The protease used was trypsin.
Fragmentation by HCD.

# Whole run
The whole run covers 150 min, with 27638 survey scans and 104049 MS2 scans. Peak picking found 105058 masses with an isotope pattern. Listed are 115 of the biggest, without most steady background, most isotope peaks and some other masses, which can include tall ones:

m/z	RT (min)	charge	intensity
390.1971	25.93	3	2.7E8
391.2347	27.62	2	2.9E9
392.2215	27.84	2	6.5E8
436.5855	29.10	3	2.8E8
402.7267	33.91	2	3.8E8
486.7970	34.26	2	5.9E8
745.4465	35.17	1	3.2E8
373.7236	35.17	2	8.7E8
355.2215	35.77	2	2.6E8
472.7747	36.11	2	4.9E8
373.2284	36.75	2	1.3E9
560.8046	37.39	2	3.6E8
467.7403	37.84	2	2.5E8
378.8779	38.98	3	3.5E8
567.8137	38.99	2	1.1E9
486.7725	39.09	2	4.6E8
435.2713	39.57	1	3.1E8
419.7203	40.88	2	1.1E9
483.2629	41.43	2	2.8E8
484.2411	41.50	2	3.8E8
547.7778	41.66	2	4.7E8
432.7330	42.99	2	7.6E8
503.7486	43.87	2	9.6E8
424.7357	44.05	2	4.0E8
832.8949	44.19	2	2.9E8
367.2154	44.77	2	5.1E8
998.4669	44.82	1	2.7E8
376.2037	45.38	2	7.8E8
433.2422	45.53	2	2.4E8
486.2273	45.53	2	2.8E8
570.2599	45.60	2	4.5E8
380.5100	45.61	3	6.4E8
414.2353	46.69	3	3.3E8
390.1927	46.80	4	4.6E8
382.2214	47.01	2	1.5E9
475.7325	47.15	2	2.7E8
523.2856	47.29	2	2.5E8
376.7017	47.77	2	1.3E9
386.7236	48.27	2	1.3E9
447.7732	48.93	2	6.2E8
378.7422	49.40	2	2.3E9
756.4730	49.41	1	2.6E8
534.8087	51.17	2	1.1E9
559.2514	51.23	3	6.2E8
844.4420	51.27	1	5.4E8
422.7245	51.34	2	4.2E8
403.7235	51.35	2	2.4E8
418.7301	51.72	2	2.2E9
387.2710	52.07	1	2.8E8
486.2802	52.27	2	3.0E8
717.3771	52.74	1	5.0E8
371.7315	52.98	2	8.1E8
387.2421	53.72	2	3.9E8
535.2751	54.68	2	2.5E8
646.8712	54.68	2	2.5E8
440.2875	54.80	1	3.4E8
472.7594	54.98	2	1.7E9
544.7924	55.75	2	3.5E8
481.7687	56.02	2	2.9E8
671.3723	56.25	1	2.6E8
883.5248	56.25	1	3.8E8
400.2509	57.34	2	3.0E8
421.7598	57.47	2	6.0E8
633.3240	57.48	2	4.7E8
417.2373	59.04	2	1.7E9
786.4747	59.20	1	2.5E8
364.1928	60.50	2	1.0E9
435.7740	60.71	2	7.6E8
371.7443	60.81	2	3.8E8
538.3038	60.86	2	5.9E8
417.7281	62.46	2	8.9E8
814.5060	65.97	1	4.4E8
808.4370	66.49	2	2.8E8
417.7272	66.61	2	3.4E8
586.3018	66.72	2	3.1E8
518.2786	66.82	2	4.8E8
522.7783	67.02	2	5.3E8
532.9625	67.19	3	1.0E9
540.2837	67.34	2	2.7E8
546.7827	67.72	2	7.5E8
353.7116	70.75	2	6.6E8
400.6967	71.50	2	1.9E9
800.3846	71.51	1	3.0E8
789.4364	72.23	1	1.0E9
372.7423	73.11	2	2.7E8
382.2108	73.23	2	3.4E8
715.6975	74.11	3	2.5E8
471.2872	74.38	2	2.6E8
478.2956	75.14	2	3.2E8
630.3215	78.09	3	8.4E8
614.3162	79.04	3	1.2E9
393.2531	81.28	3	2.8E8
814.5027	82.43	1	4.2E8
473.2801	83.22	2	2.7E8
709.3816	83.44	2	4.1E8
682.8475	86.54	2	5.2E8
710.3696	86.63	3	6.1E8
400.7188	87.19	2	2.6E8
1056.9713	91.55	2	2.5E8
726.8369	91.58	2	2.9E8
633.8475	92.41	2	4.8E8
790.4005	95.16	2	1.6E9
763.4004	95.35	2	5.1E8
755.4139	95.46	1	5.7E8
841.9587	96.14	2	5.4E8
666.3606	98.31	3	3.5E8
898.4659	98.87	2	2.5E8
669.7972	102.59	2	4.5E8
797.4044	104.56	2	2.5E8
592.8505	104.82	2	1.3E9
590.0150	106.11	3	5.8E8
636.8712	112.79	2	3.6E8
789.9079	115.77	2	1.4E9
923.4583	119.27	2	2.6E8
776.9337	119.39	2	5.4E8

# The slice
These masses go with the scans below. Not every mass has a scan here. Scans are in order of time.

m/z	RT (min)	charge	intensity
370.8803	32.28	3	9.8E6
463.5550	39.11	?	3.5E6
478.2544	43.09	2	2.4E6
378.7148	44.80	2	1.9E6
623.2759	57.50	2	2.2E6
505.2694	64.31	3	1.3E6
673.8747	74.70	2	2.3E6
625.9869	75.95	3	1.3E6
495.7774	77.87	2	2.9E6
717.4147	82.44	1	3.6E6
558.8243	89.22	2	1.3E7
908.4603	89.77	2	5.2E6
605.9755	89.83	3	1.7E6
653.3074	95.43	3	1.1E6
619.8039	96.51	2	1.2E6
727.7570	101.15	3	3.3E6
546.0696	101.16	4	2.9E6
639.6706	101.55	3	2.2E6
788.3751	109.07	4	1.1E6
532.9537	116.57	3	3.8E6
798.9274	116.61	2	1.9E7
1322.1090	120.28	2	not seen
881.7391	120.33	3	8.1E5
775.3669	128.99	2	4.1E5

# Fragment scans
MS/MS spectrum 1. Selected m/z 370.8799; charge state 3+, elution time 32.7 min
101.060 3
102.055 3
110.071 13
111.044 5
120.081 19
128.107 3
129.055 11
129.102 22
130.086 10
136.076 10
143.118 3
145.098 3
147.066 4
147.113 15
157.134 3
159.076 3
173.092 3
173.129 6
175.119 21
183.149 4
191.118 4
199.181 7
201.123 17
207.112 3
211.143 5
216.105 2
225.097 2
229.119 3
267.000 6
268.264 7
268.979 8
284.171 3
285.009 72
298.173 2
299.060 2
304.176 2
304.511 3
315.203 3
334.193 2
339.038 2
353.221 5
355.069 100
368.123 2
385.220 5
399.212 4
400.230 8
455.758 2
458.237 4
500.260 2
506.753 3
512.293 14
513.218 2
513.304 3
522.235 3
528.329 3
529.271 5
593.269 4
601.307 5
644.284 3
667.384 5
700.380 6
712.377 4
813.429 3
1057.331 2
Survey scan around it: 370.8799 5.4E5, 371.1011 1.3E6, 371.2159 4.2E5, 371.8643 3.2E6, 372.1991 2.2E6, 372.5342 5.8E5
Annotation: 175.119 y1 +R, 500.260 y4 +HST, 601.307 y5 +T, 700.380 y6 +V, 455.758 y8 2+ +PI, 304.176 y8 3+, 201.123 b2 +VT, 298.173 b3 +P, 173.129 a2, 110.071 immonium H
Leading candidate: VTPIVTHSTR
Conf.: fairly high, 90%

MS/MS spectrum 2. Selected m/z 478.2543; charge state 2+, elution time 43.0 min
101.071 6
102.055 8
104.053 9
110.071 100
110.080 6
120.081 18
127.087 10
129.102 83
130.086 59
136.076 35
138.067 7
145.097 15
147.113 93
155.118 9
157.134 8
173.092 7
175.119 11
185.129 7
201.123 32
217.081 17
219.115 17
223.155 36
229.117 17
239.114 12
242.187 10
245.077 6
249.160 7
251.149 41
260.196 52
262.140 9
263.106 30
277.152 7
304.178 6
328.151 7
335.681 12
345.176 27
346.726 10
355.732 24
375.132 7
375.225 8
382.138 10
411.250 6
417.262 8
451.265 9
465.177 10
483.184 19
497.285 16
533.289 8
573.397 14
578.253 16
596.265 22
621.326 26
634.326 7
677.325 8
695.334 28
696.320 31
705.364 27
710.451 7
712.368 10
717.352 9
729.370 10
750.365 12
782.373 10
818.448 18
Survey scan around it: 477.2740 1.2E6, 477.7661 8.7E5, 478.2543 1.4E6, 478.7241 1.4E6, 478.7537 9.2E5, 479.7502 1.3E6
Annotation: 147.113 y1 +K, 260.196 y2 +L, 375.225 y3 +D, 634.326 y5 +C[Carbamidomethyl]V, 705.364 y6 +A, 818.448 y7 +L, 251.149 b2 +HL, 696.320 b6, 129.102 y1-H2O, 130.086 y1-NH3, 242.187 y2-H2O, 304.178 b3-H2O, 223.155 a2, 375.132 int(C[Carbamidomethyl]VD), 110.071 immonium H
Leading candidate: HLAC[Carbamidomethyl]VDLK
Conf.: high, 99%
Likely interfering peptide: DEHTIVIK (2+, m/z 477.77): 245.077 b2, 382.138 b3, 483.184 b4, 573.397 y5, 695.334 b6

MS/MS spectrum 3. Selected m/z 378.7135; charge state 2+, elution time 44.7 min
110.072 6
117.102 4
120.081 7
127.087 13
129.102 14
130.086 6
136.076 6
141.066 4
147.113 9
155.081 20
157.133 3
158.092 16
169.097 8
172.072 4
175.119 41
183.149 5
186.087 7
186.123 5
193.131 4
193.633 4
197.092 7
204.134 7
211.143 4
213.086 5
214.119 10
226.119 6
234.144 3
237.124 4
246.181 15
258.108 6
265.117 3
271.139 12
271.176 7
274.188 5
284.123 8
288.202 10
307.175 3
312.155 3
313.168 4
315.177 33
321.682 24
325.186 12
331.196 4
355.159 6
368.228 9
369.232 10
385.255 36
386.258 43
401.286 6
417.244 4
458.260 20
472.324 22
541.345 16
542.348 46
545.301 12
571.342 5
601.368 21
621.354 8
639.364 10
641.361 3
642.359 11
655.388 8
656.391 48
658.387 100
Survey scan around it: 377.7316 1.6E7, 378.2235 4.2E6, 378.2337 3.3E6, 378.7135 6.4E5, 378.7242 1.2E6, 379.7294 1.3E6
Annotation: 147.113 y1 +K, 246.181 y2 +V, 458.260 y4 +PD, 571.342 y5 +L, 186.087 b2 +NA, 129.102 y1-H2O, 130.086 y1-NH3, 158.092 a2, 271.176 a3
Leading candidate: NALPDVK
Conf.: fairly high, 90%
Likely interfering peptide: VNGVPLR (2+, m/z 377.73): 175.119 y1, 214.119 b2, 271.139 b3, 288.202 y2, 385.255 y3, 541.345 y5, 655.388 y6

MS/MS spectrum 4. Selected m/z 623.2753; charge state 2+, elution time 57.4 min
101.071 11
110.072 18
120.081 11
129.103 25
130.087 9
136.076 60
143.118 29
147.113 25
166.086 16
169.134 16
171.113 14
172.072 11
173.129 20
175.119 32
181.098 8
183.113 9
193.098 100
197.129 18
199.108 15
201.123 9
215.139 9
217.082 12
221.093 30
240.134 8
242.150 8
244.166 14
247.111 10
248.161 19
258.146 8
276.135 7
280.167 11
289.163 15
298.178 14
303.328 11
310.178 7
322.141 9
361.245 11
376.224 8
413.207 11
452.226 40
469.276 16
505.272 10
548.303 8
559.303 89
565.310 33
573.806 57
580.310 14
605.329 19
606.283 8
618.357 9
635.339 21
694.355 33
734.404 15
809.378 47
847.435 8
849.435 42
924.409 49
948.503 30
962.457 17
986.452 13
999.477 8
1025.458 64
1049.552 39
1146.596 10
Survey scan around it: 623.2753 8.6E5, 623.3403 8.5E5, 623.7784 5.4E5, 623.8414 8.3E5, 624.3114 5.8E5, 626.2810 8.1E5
Annotation: 175.119 y1 +R, 289.163 y2 +N, 452.226 y3 +Y, 565.310 y4 +I, 694.355 y5 +E, 809.378 y6 +D, 924.409 y7 +D, 1025.458 y8 +T, 221.093 b2 +GY, 322.141 b3 +T, 193.098 a2, 136.076 immonium Y
Leading candidate: GYTDDEIYNR
Conf.: high, 99%

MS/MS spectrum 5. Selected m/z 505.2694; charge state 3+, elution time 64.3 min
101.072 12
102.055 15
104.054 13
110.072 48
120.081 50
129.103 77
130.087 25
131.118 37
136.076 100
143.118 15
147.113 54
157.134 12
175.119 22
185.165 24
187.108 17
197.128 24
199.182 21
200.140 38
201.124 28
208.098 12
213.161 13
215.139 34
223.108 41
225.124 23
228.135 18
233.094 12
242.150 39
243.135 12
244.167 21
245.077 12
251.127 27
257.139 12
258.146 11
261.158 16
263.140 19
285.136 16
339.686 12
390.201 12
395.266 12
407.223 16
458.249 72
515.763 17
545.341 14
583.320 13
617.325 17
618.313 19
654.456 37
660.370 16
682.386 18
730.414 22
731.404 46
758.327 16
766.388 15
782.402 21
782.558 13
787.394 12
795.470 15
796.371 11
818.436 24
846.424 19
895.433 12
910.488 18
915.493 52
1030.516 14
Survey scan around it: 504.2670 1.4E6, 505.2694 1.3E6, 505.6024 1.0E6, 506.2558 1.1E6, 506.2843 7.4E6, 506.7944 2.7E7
Annotation: 147.113 y1 +K, 545.341 y4 +ELR, 660.370 y5 +D, 731.404 y6 +A, 818.436 y7 +S, 915.493 y8 +P, 458.249 y8 2+, 1030.516 y9 +D, 515.763 y9 2+, 242.150 b2 +LQ, 129.103 y1-H2O, 130.087 y1-NH3, 200.140 y3-NH3 2+, 225.124 b2-NH3, 101.072 immonium Q, 102.055 immonium E
Leading candidate: LQIEDPSADELRK
Conf.: high, 99%

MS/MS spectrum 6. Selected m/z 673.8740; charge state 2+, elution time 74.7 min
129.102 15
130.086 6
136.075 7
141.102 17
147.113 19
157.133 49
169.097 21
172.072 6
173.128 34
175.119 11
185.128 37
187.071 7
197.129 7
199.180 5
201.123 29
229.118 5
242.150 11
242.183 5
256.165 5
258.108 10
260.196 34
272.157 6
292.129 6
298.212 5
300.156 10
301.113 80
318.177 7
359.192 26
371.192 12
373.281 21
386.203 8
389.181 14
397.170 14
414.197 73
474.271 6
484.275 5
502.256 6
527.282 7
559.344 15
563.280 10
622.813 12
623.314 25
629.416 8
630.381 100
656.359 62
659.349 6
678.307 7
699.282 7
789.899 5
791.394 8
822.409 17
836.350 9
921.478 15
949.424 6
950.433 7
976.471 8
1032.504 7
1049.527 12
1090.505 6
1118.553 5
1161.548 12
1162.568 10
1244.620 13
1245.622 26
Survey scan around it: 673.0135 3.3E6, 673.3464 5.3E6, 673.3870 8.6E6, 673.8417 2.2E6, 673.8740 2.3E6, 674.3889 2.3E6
Annotation: 147.113 y1 +K, 318.177 y3 +GN, 659.349 y6 +NQV, 822.409 y7 +Y, 921.478 y8 +V, 1049.527 y9 +Q, 185.128 b2 +AL, 298.212 b3 +L, 129.102 y1-H2O, 130.086 y1-NH3, 1032.504 y9-NH3, 157.133 a2, 136.075 immonium Y
Leading candidate: ALLQVYNQVGNK
Conf.: high, 99%

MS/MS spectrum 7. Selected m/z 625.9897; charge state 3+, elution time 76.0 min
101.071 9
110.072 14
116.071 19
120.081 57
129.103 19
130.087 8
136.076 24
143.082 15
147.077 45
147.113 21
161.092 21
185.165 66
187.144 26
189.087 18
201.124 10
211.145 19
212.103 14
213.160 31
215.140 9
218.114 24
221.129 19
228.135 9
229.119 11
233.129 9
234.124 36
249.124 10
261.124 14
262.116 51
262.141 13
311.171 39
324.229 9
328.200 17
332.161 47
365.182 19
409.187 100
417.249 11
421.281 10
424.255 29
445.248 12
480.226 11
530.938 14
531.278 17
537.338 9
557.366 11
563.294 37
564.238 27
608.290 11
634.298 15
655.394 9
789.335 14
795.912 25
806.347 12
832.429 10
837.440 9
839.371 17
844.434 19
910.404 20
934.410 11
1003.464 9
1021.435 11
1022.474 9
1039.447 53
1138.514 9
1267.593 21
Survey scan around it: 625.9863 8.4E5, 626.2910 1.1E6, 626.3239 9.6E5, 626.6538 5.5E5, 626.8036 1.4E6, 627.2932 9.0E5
Annotation: none made
Leading candidate: unidentified

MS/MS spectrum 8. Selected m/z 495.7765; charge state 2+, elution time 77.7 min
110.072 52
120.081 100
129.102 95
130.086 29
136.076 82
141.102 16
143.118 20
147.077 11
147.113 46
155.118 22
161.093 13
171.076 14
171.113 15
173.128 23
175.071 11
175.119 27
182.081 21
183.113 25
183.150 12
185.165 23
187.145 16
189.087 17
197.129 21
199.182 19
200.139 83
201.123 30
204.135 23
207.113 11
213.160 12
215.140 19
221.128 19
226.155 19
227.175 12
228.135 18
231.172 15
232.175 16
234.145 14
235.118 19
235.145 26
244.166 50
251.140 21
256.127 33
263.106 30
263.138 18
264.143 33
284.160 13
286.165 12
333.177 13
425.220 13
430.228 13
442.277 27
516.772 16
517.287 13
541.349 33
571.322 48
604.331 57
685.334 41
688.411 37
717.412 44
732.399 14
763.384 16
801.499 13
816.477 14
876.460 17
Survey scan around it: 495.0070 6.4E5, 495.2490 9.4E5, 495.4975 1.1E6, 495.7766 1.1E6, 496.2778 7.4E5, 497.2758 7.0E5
Annotation: 147.113 y1 +K, 204.135 y2 +G, 333.177 y3 +E, 604.331 y6 +SAL, 717.412 y7 +L, 816.477 y8 +V, 175.071 b2 +SS, 129.102 y1-H2O, 130.086 y1-NH3, 256.127 b3-H2O, 147.077 a2
Leading candidate: SSVLSALEGK
Conf.: high, 99%

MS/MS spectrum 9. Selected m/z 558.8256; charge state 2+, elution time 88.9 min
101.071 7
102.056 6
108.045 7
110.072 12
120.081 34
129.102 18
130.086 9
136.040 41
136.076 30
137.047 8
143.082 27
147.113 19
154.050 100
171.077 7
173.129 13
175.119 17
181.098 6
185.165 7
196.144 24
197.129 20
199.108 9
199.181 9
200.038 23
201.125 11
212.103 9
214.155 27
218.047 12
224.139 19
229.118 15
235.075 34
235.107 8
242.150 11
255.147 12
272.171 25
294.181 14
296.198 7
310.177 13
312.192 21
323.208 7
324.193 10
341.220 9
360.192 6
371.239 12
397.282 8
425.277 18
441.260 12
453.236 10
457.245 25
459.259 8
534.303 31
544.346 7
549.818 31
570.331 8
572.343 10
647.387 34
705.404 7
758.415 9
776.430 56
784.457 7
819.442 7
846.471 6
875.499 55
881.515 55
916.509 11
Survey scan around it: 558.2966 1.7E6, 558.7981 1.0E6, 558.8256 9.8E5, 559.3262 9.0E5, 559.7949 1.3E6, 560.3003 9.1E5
Annotation: 175.119 y1 +R, 272.171 y2 +P, 371.239 y3 +V, 534.303 y4 +Y, 647.387 y5 +L, 324.193 y5 2+, 776.430 y6 +E, 875.499 y7 +V, 242.150 b2 +QL, 341.220 b3 +V, 255.147 y2-NH3, 758.415 y6-H2O, 224.139 b2-H2O, 323.208 b3-H2O, 453.236 b4-NH3, 101.071 a1, 214.155 a2, 549.818 parent-H2O 2+, 360.192 int(YVP), 102.056 immonium E, 136.076 immonium Y
Leading candidate: QLVELYVPR
Conf.: high, 99%

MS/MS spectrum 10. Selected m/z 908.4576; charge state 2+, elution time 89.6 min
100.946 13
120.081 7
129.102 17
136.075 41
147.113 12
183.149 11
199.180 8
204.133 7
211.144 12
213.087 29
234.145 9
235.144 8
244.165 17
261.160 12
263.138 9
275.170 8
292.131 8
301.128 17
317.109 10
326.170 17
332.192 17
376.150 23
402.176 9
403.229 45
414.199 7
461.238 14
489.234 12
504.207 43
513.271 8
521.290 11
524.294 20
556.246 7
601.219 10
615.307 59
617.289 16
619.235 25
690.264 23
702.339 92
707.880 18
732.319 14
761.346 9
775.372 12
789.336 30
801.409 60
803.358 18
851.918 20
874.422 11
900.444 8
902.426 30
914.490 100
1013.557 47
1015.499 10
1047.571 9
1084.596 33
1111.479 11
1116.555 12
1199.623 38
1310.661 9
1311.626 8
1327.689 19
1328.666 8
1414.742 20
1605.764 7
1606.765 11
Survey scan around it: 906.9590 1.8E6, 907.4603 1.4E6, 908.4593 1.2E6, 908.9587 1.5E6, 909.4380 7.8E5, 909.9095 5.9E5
Annotation: 147.113 y1 +K, 275.170 y3 +GA, 332.192 y4 +G, 403.229 y5 +A, 615.307 y7 +PD, 702.339 y8 +S, 801.409 y9 +V, 914.490 y10 +I, 1013.557 y11 +V, 1084.596 y12 +A, 1199.623 y13 +D, 1327.689 y14 +Q, 1605.764 y16 +DY, 851.918 y17 2+ +P, 211.144 b2 +IP, 326.170 b3 +D, 489.234 b4 +Y, 617.289 b5 +Q, 732.319 b6 +D, 803.358 b7 +A, 902.426 b8 +V, 1015.499 b9 +I, 129.102 y1-H2O, 1310.661 y14-NH3, 183.149 a2, 461.238 a4, 213.087 int(PD), 376.150 int(PDY), 414.199 int(QDAV), 504.207 int(PDYQ), 619.235 int(PDYQD), 136.075 immonium Y, 1606.765 y16 isotope
Leading candidate: IPDYQDAVIVSPDAGGAK
Conf.: high, 99%

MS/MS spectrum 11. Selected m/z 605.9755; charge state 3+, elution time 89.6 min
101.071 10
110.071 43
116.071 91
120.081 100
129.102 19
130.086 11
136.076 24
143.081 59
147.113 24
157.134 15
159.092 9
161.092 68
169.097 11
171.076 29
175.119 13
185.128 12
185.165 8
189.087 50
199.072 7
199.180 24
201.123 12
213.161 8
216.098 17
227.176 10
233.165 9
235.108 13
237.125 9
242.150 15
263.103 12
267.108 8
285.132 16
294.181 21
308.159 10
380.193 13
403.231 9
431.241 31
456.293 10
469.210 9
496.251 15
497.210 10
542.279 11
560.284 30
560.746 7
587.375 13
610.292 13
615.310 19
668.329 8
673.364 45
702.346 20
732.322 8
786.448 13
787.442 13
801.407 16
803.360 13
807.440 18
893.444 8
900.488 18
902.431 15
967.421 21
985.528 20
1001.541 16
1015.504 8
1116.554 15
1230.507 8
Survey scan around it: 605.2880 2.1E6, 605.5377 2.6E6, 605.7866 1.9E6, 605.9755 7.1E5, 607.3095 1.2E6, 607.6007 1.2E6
Same neutral mass as scan 10, in a different charge state and at about the same time. Shared peaks include scan 10's b7, b8, b9, y1, y5, y7, y8 and y9.
Annotation: 147.113 y1 +K, 403.231 y5, 615.310 y7 +PD, 308.159 y7 2+, 702.346 y8 +S, 801.407 y9 +V, 732.322 b6, 803.360 b7 +A, 902.431 b8 +V, 1015.504 b9 +I, 129.102 y1-H2O, 130.086 y1-NH3, 201.123 y2-NH3, 101.071 immonium Q, 136.076 immonium Y
Leading candidate: IPDYQDAVIVSPDAGGAK
Conf.: fairly high, 90%

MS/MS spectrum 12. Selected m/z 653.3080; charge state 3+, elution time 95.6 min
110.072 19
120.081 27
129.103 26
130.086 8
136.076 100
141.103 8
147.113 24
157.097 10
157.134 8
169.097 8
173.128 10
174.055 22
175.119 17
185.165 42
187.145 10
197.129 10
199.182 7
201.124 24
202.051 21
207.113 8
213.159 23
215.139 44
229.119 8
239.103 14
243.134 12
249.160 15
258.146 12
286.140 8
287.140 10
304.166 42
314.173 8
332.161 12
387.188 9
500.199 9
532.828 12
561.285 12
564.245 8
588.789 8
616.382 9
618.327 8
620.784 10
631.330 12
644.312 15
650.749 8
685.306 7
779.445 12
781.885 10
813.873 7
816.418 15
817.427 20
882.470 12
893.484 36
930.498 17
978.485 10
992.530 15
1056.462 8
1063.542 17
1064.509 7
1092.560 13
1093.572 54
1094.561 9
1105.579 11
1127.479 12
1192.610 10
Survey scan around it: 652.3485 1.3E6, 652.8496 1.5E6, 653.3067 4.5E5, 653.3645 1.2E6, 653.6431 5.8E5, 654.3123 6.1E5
Annotation: none made
Leading candidate: not identified

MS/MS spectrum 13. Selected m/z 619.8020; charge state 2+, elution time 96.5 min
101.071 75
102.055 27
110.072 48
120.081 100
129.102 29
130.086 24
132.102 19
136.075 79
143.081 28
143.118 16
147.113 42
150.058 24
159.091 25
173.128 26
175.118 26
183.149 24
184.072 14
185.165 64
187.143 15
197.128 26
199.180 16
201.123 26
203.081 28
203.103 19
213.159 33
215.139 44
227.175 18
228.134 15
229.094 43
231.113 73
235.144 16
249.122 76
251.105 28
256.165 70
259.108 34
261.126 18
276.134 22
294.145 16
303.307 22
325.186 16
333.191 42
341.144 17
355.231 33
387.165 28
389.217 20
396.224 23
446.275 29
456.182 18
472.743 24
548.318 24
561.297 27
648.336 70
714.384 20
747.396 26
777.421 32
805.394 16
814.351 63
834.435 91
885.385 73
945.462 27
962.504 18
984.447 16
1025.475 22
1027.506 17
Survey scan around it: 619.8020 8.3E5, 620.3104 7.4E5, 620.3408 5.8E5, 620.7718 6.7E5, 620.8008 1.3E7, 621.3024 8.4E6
Annotation: 147.113 y1 +K, 333.191 y2 +W, 446.275 y3 +L, 561.297 y4 +D, 648.336 y5 +S, 747.396 y6 +V, 834.435 y7 +S, 962.504 y8 +Q, 129.102 y1-H2O, 130.086 y1-NH3, 945.462 y8-NH3, 472.743 y8-H2O 2+, 259.108 b2-H2O, 387.165 b3-H2O, 102.055 a1, 249.122 a2, 101.071 immonium Q, 120.081 immonium F, 159.091 immonium W
Leading candidate: EFQSVSDLWK
Conf.: fairly high, 90%

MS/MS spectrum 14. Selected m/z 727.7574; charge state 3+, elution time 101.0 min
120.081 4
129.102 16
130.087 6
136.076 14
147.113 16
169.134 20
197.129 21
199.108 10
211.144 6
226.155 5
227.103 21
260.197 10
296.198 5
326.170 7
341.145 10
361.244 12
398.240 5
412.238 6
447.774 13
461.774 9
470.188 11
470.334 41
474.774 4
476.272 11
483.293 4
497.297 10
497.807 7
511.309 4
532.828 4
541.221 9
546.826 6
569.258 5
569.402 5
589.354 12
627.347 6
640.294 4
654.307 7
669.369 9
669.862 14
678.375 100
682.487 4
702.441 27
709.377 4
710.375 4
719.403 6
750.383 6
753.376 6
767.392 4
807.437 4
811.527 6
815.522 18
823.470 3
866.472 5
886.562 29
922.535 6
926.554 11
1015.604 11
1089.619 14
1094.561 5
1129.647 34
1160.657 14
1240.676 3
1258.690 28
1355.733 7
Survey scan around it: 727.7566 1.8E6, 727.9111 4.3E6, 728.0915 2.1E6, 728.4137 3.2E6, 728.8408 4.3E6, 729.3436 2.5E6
Annotation: 147.113 y1 +K, 260.197 y2 +I, 470.334 y4 +PL, 569.402 y5 +V, 682.487 y6 +L, 811.527 y7 +E, 926.554 y8 +D, 1089.619 y9 +Y, 1160.657 y10 +A, 226.155 b2 +KP, 627.347 b6, 823.470 b8 +PV, 412.238 b8 2+, 922.535 b9 +V, 461.774 b9 2+, 511.309 b10 2+ +V, 546.826 b11 2+ +A, 129.102 y1-H2O, 130.087 y1-NH3, 296.198 int(PVV), 136.076 immonium Y
Leading candidate: KPTDGKPVVVAYDELVPLIK
Conf.: high, 99%
Likely interfering peptide: VPENEAILLDTLK (2+, m/z 727.91): 197.129 b2, 326.170 b3, 361.244 y3, 476.272 y4, 569.258 b5, 589.354 y5, 640.294 b6, 702.441 y6, 753.376 b7, 815.522 y7, 886.562 y8, 1015.604 y9, 1129.647 y10, 1258.690 y11

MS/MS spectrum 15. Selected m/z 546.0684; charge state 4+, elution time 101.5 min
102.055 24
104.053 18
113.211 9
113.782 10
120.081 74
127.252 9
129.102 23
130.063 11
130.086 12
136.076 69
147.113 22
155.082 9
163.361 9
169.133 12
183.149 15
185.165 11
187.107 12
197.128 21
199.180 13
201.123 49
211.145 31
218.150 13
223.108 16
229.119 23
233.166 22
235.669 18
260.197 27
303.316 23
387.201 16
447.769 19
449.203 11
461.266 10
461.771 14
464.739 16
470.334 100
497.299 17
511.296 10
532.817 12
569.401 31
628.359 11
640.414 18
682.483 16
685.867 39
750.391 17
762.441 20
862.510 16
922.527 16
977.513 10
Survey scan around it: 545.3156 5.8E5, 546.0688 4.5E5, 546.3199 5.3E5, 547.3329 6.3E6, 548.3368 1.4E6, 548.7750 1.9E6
The same neutral mass as scan 14, at another charge. Shared peaks include scan 14's b9, b9 2+, b10 2+, y1, y2, y4, y5 and y6.
Annotation: 147.113 y1 +K, 260.197 y2 +I, 470.334 y4 +PL, 235.669 y4 2+, 569.401 y5 +V, 682.483 y6 +L, 922.527 b9, 461.771 b9 2+, 511.296 b10 2+ +V, 628.359 b12 2+ +AY, 685.867 b13 2+ +D, 750.391 b14 2+ +E, 129.102 y1-H2O, 130.086 y1-NH3, 449.203 int(VAYD), 102.055 immonium E, 136.076 immonium Y
Leading candidate: KPTDGKPVVVAYDELVPLIK
Conf.: fairly high, 90%

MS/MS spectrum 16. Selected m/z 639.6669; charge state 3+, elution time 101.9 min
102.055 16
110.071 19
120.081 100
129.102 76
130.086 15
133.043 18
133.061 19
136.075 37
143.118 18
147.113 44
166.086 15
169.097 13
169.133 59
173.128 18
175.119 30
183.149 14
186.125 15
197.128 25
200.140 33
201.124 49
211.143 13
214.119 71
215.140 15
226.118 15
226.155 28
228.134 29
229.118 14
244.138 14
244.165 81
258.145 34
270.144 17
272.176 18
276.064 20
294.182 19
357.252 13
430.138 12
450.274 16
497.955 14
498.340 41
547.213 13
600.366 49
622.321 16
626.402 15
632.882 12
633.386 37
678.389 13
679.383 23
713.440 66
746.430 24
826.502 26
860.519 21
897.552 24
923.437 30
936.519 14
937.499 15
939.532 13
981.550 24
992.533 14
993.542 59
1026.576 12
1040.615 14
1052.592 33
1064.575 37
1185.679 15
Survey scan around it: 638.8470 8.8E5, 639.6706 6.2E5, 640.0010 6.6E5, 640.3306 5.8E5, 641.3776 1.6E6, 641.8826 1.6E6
Annotation: 175.119 y1 +R, 498.340 y4 +PLI, 626.402 y5 +Q, 713.440 y6 +S, 826.502 y7 +L, 897.552 y8 +A, 1026.576 y9 +E, 276.064 b2 +DC[Carbamidomethyl], 547.213 b5 +TAV, 430.138 b4-H2O, 102.055 immonium E, 133.043 immonium C(cam)
Leading candidate: DC[Carbamidomethyl]TAVVGTSEALSQPLIR
Conf.: fairly high, 90%

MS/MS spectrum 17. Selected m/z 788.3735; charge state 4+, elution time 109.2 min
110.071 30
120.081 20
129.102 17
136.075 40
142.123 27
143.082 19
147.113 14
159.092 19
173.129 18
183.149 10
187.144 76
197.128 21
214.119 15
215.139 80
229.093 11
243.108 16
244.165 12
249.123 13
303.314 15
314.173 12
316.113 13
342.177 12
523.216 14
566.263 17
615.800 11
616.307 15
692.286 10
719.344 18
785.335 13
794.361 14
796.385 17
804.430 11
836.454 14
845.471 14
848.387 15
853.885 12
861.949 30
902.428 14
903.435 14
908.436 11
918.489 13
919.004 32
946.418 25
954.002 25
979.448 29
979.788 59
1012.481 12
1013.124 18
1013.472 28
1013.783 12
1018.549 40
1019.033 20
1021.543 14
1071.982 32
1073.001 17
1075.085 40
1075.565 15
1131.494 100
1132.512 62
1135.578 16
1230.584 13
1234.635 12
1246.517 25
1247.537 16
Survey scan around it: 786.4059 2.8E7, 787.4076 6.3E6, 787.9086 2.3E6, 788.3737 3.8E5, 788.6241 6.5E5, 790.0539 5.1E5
Annotation: 147.113 y1 +K, 523.216 y4 +C[Carbamidomethyl]SE, 719.344 y6 +PV, 848.387 y7 +E, 1131.494 y10 +PAD, 566.263 y10 2+, 1246.517 y11 +D, 692.286 y12 2+ +H, 785.335 y13 2+ +W, 1071.982 y18 2+, 946.418 y24 3+, 979.448 y25 3+ +V, 1013.124 y26 3+ +T, 215.139 b2 +IT, 129.102 y1-H2O, 197.128 b2-H2O, 187.144 a2, 316.113 int(DEA), 110.071 immonium H, 136.075 immonium Y, 159.092 immonium W, 979.788 y25 3+ isotope
Leading candidate: ITVDEALEHPYLSIWHDPADEPVC[Carbamidomethyl]SEK
Conf.: fairly high, 90%

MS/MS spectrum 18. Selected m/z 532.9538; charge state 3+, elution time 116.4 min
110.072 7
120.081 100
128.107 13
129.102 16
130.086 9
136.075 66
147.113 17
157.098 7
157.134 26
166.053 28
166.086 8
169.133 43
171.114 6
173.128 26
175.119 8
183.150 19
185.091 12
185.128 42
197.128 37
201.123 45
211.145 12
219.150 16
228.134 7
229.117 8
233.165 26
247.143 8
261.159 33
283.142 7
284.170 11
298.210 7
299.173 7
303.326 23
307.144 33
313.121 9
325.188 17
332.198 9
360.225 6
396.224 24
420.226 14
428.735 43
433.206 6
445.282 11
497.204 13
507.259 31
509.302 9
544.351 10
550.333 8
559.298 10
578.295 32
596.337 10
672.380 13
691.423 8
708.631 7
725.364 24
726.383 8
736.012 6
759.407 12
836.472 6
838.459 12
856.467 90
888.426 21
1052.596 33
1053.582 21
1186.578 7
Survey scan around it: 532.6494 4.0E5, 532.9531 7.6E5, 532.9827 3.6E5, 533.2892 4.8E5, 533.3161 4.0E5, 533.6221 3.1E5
Annotation: 147.113 y1 +K, 307.144 y2 +C[Carbamidomethyl], 420.226 y3 +L, 507.259 y4 +S, 578.295 y5 +A, 725.364 y6 +F, 888.426 y7 +Y, 1186.578 y10 +NAL, 201.123 b2 +VT, 596.337 b6, 129.102 y1-H2O, 130.086 y1-NH3, 173.128 a2, 299.173 int(LNA), 325.188 int(PLN), 396.224 int(PLNA), 120.081 immonium F, 136.075 immonium Y
Leading candidate: VTPLNALYFASLC[Carbamidomethyl]K
Conf.: high, 99%

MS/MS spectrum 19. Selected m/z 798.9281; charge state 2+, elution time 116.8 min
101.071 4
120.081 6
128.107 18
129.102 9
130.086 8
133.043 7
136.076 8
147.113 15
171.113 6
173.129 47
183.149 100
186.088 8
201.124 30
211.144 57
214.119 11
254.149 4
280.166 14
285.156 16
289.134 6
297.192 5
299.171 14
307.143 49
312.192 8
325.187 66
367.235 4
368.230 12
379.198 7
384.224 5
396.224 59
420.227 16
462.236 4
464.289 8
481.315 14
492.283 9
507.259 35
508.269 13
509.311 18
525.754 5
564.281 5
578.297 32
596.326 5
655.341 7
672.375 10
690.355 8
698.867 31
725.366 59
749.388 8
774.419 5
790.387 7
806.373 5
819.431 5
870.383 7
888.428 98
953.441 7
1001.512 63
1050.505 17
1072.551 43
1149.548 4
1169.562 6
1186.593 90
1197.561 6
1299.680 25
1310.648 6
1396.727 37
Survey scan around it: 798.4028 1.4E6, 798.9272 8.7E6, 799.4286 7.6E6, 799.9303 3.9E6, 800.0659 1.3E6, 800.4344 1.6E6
The same neutral mass as scan 18, in a different charge state and at about the same time. Shared peaks include scan 18's y1, y2, y3, y4, y5, y6, y7 and y10.
Annotation: 147.113 y1 +K, 307.143 y2 +C[Carbamidomethyl], 420.227 y3 +L, 507.259 y4 +S, 578.297 y5 +A, 725.366 y6 +F, 888.428 y7 +Y, 1001.512 y8 +L, 1072.551 y9 +A, 1186.593 y10 +N, 1299.680 y11 +L, 1396.727 y12 +P, 698.867 y12 2+, 749.388 y13 2+ +T, 201.124 b2 +VT, 129.102 y1-H2O, 130.086 y1-NH3, 289.134 y2-H2O, 1169.562 y10-NH3, 690.355 y12-NH3 2+, 280.166 b3-H2O, 173.129 a2, 183.149 int(PL-CO), 186.088 int(NA), 211.144 int(PL), 299.171 int(LNA), 312.192 int(TPL), 325.187 int(PLN), 396.224 int(PLNA), 462.236 int(NALY), 509.311 int(PLNAL), 672.375 int(PLNALY), 120.081 immonium F, 133.043 immonium C(cam), 136.076 immonium Y
Leading candidate: VTPLNALYFASLC[Carbamidomethyl]K
Conf.: high, 99%

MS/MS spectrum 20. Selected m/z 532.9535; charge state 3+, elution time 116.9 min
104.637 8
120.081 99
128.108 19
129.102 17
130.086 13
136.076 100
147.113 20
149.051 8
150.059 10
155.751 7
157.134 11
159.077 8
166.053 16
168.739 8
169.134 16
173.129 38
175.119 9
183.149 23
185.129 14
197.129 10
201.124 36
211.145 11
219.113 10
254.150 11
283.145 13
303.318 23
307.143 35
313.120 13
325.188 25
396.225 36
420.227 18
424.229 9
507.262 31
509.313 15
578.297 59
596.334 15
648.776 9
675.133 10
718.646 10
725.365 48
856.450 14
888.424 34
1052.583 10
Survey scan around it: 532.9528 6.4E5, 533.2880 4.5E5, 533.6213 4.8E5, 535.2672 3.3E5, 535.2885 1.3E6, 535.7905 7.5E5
Same precursor as scan 18. The peaks in common include that scan's b6, y1, y2, y3, y4, y5, y6 and y7.
Annotation: 147.113 y1 +K, 307.143 y2 +C[Carbamidomethyl], 420.227 y3 +L, 507.262 y4 +S, 578.297 y5 +A, 725.365 y6 +F, 888.424 y7 +Y, 201.124 b2 +VT, 596.334 b6, 129.102 y1-H2O, 130.086 y1-NH3, 173.129 a2, 157.134 int(AL-CO), 159.077 int(AS), 183.149 int(PL-CO), 185.129 int(AL), 211.145 int(PL), 219.113 int(FA), 325.188 int(PLN), 396.225 int(PLNA), 120.081 immonium F, 136.076 immonium Y
Leading candidate: VTPLNALYFASLC[Carbamidomethyl]K
Conf.: high, 99%

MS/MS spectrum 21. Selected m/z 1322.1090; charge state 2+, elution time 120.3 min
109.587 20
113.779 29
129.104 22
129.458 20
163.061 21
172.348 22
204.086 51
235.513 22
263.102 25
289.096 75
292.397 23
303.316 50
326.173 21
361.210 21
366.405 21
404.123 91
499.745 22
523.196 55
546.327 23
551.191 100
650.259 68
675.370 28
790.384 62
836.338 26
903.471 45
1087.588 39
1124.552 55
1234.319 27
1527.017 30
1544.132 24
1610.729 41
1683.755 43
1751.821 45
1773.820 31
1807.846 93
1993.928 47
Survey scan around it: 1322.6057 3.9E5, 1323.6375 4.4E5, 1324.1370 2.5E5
Annotation: 546.327 y5, 675.370 y6 +E, 790.384 y7 +D, 903.471 y8 +I, 1087.588 y10 +AL, 1807.846 y17, 1993.928 y18 +W, 289.096 b2 +C[Carbamidomethyl]Q, 404.123 b3 +D, 551.191 b4 +F, 650.259 b5 +V, 836.338 b6 +W, 523.196 a4, 263.102 int(DF)
Leading candidate: C[Carbamidomethyl]QDFVWGPDSNSYALIDETGQIK
Conf.: fairly high, 90%

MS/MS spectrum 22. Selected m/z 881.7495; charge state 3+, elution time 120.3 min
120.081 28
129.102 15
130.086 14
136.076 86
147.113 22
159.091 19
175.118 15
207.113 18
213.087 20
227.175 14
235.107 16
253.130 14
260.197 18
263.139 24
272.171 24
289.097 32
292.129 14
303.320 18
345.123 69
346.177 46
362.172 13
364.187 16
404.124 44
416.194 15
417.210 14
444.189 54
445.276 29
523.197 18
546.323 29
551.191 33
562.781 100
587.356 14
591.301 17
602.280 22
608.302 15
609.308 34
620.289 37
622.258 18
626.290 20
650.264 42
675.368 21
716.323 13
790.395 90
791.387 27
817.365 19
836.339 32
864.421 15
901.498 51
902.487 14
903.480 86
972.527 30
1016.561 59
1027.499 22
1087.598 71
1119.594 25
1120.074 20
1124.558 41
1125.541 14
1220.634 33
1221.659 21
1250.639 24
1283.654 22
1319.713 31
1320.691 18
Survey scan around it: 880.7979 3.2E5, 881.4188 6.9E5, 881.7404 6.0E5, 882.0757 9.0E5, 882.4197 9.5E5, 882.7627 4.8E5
Same neutral mass as scan 21, at another charge and at about the same time. The peaks in common include scan 21's b4, b5, b6, y5, y6, y7, y8 and y10.
Annotation: 147.113 y1 +K, 260.197 y2 +I, 445.276 y4 +GQ, 546.323 y5 +T, 675.368 y6 +E, 790.395 y7 +D, 903.480 y8 +I, 1016.561 y9 +L, 1087.598 y10 +A, 289.097 b2 +C[Carbamidomethyl]Q, 404.124 b3 +D, 551.191 b4 +F, 650.264 b5 +V, 836.339 b6 +W, 129.102 y1-H2O, 130.086 y1-NH3, 523.197 a4, 207.113 int(YA-CO), 213.087 int(PD), 227.175 int(LI), 235.107 int(YA), 362.172 int(DFV), 120.081 immonium F, 136.076 immonium Y, 159.091 immonium W
Leading candidate: C[Carbamidomethyl]QDFVWGPDSNSYALIDETGQIK
Conf.: fairly high, 90%

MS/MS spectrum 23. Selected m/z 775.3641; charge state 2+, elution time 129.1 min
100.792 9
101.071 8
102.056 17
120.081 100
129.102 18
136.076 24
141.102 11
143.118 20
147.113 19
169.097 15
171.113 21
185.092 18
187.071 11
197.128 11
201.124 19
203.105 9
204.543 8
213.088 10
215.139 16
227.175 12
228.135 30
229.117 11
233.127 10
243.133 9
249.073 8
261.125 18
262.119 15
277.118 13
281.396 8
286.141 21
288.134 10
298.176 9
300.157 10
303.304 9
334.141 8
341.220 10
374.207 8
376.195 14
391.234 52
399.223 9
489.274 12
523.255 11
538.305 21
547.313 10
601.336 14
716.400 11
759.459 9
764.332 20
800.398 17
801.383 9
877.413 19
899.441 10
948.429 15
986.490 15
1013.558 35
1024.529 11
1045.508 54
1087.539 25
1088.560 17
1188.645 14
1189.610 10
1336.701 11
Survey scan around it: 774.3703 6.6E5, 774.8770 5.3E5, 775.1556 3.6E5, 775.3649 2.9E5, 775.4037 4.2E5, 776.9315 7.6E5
Annotation: 147.113 y1 +K, 391.234 y3 +PF, 538.305 y4 +F, 800.398 y6 +FD, 986.490 y8 +SV, 1087.539 y9 +T, 187.071 b2 +EG, 334.141 b3 +F, 129.102 y1-H2O, 374.207 y3-NH3, 102.056 a1, 120.081 immonium F
Leading candidate: EGFETSVFDFPFK
Conf.: high, 99%

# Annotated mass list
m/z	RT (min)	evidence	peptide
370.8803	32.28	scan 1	VTPIVTHSTR
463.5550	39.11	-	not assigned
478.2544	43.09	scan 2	HLAC[Carbamidomethyl]VDLK
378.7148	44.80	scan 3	NALPDVK
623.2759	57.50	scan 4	GYTDDEIYNR
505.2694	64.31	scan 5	LQIEDPSADELRK
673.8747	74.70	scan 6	ALLQVYNQVGNK
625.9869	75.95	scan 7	not assigned
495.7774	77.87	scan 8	SSVLSALEGK
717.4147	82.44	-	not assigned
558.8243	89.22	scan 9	QLVELYVPR
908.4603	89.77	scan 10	IPDYQDAVIVSPDAGGAK
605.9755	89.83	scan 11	IPDYQDAVIVSPDAGGAK
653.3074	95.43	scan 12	not assigned
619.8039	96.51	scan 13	EFQSVSDLWK
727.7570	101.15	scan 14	KPTDGKPVVVAYDELVPLIK
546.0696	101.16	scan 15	KPTDGKPVVVAYDELVPLIK
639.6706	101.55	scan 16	DC[Carbamidomethyl]TAVVGTSEALSQPLIR
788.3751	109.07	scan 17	ITVDEALEHPYLSIWHDPADEPVC[Carbamidomethyl]SEK
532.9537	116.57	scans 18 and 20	VTPLNALYFASLC[Carbamidomethyl]K
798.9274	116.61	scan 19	VTPLNALYFASLC[Carbamidomethyl]K
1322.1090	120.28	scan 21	C[Carbamidomethyl]QDFVWGPDSNSYALIDETGQIK
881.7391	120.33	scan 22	C[Carbamidomethyl]QDFVWGPDSNSYALIDETGQIK
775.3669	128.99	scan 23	EGFETSVFDFPFK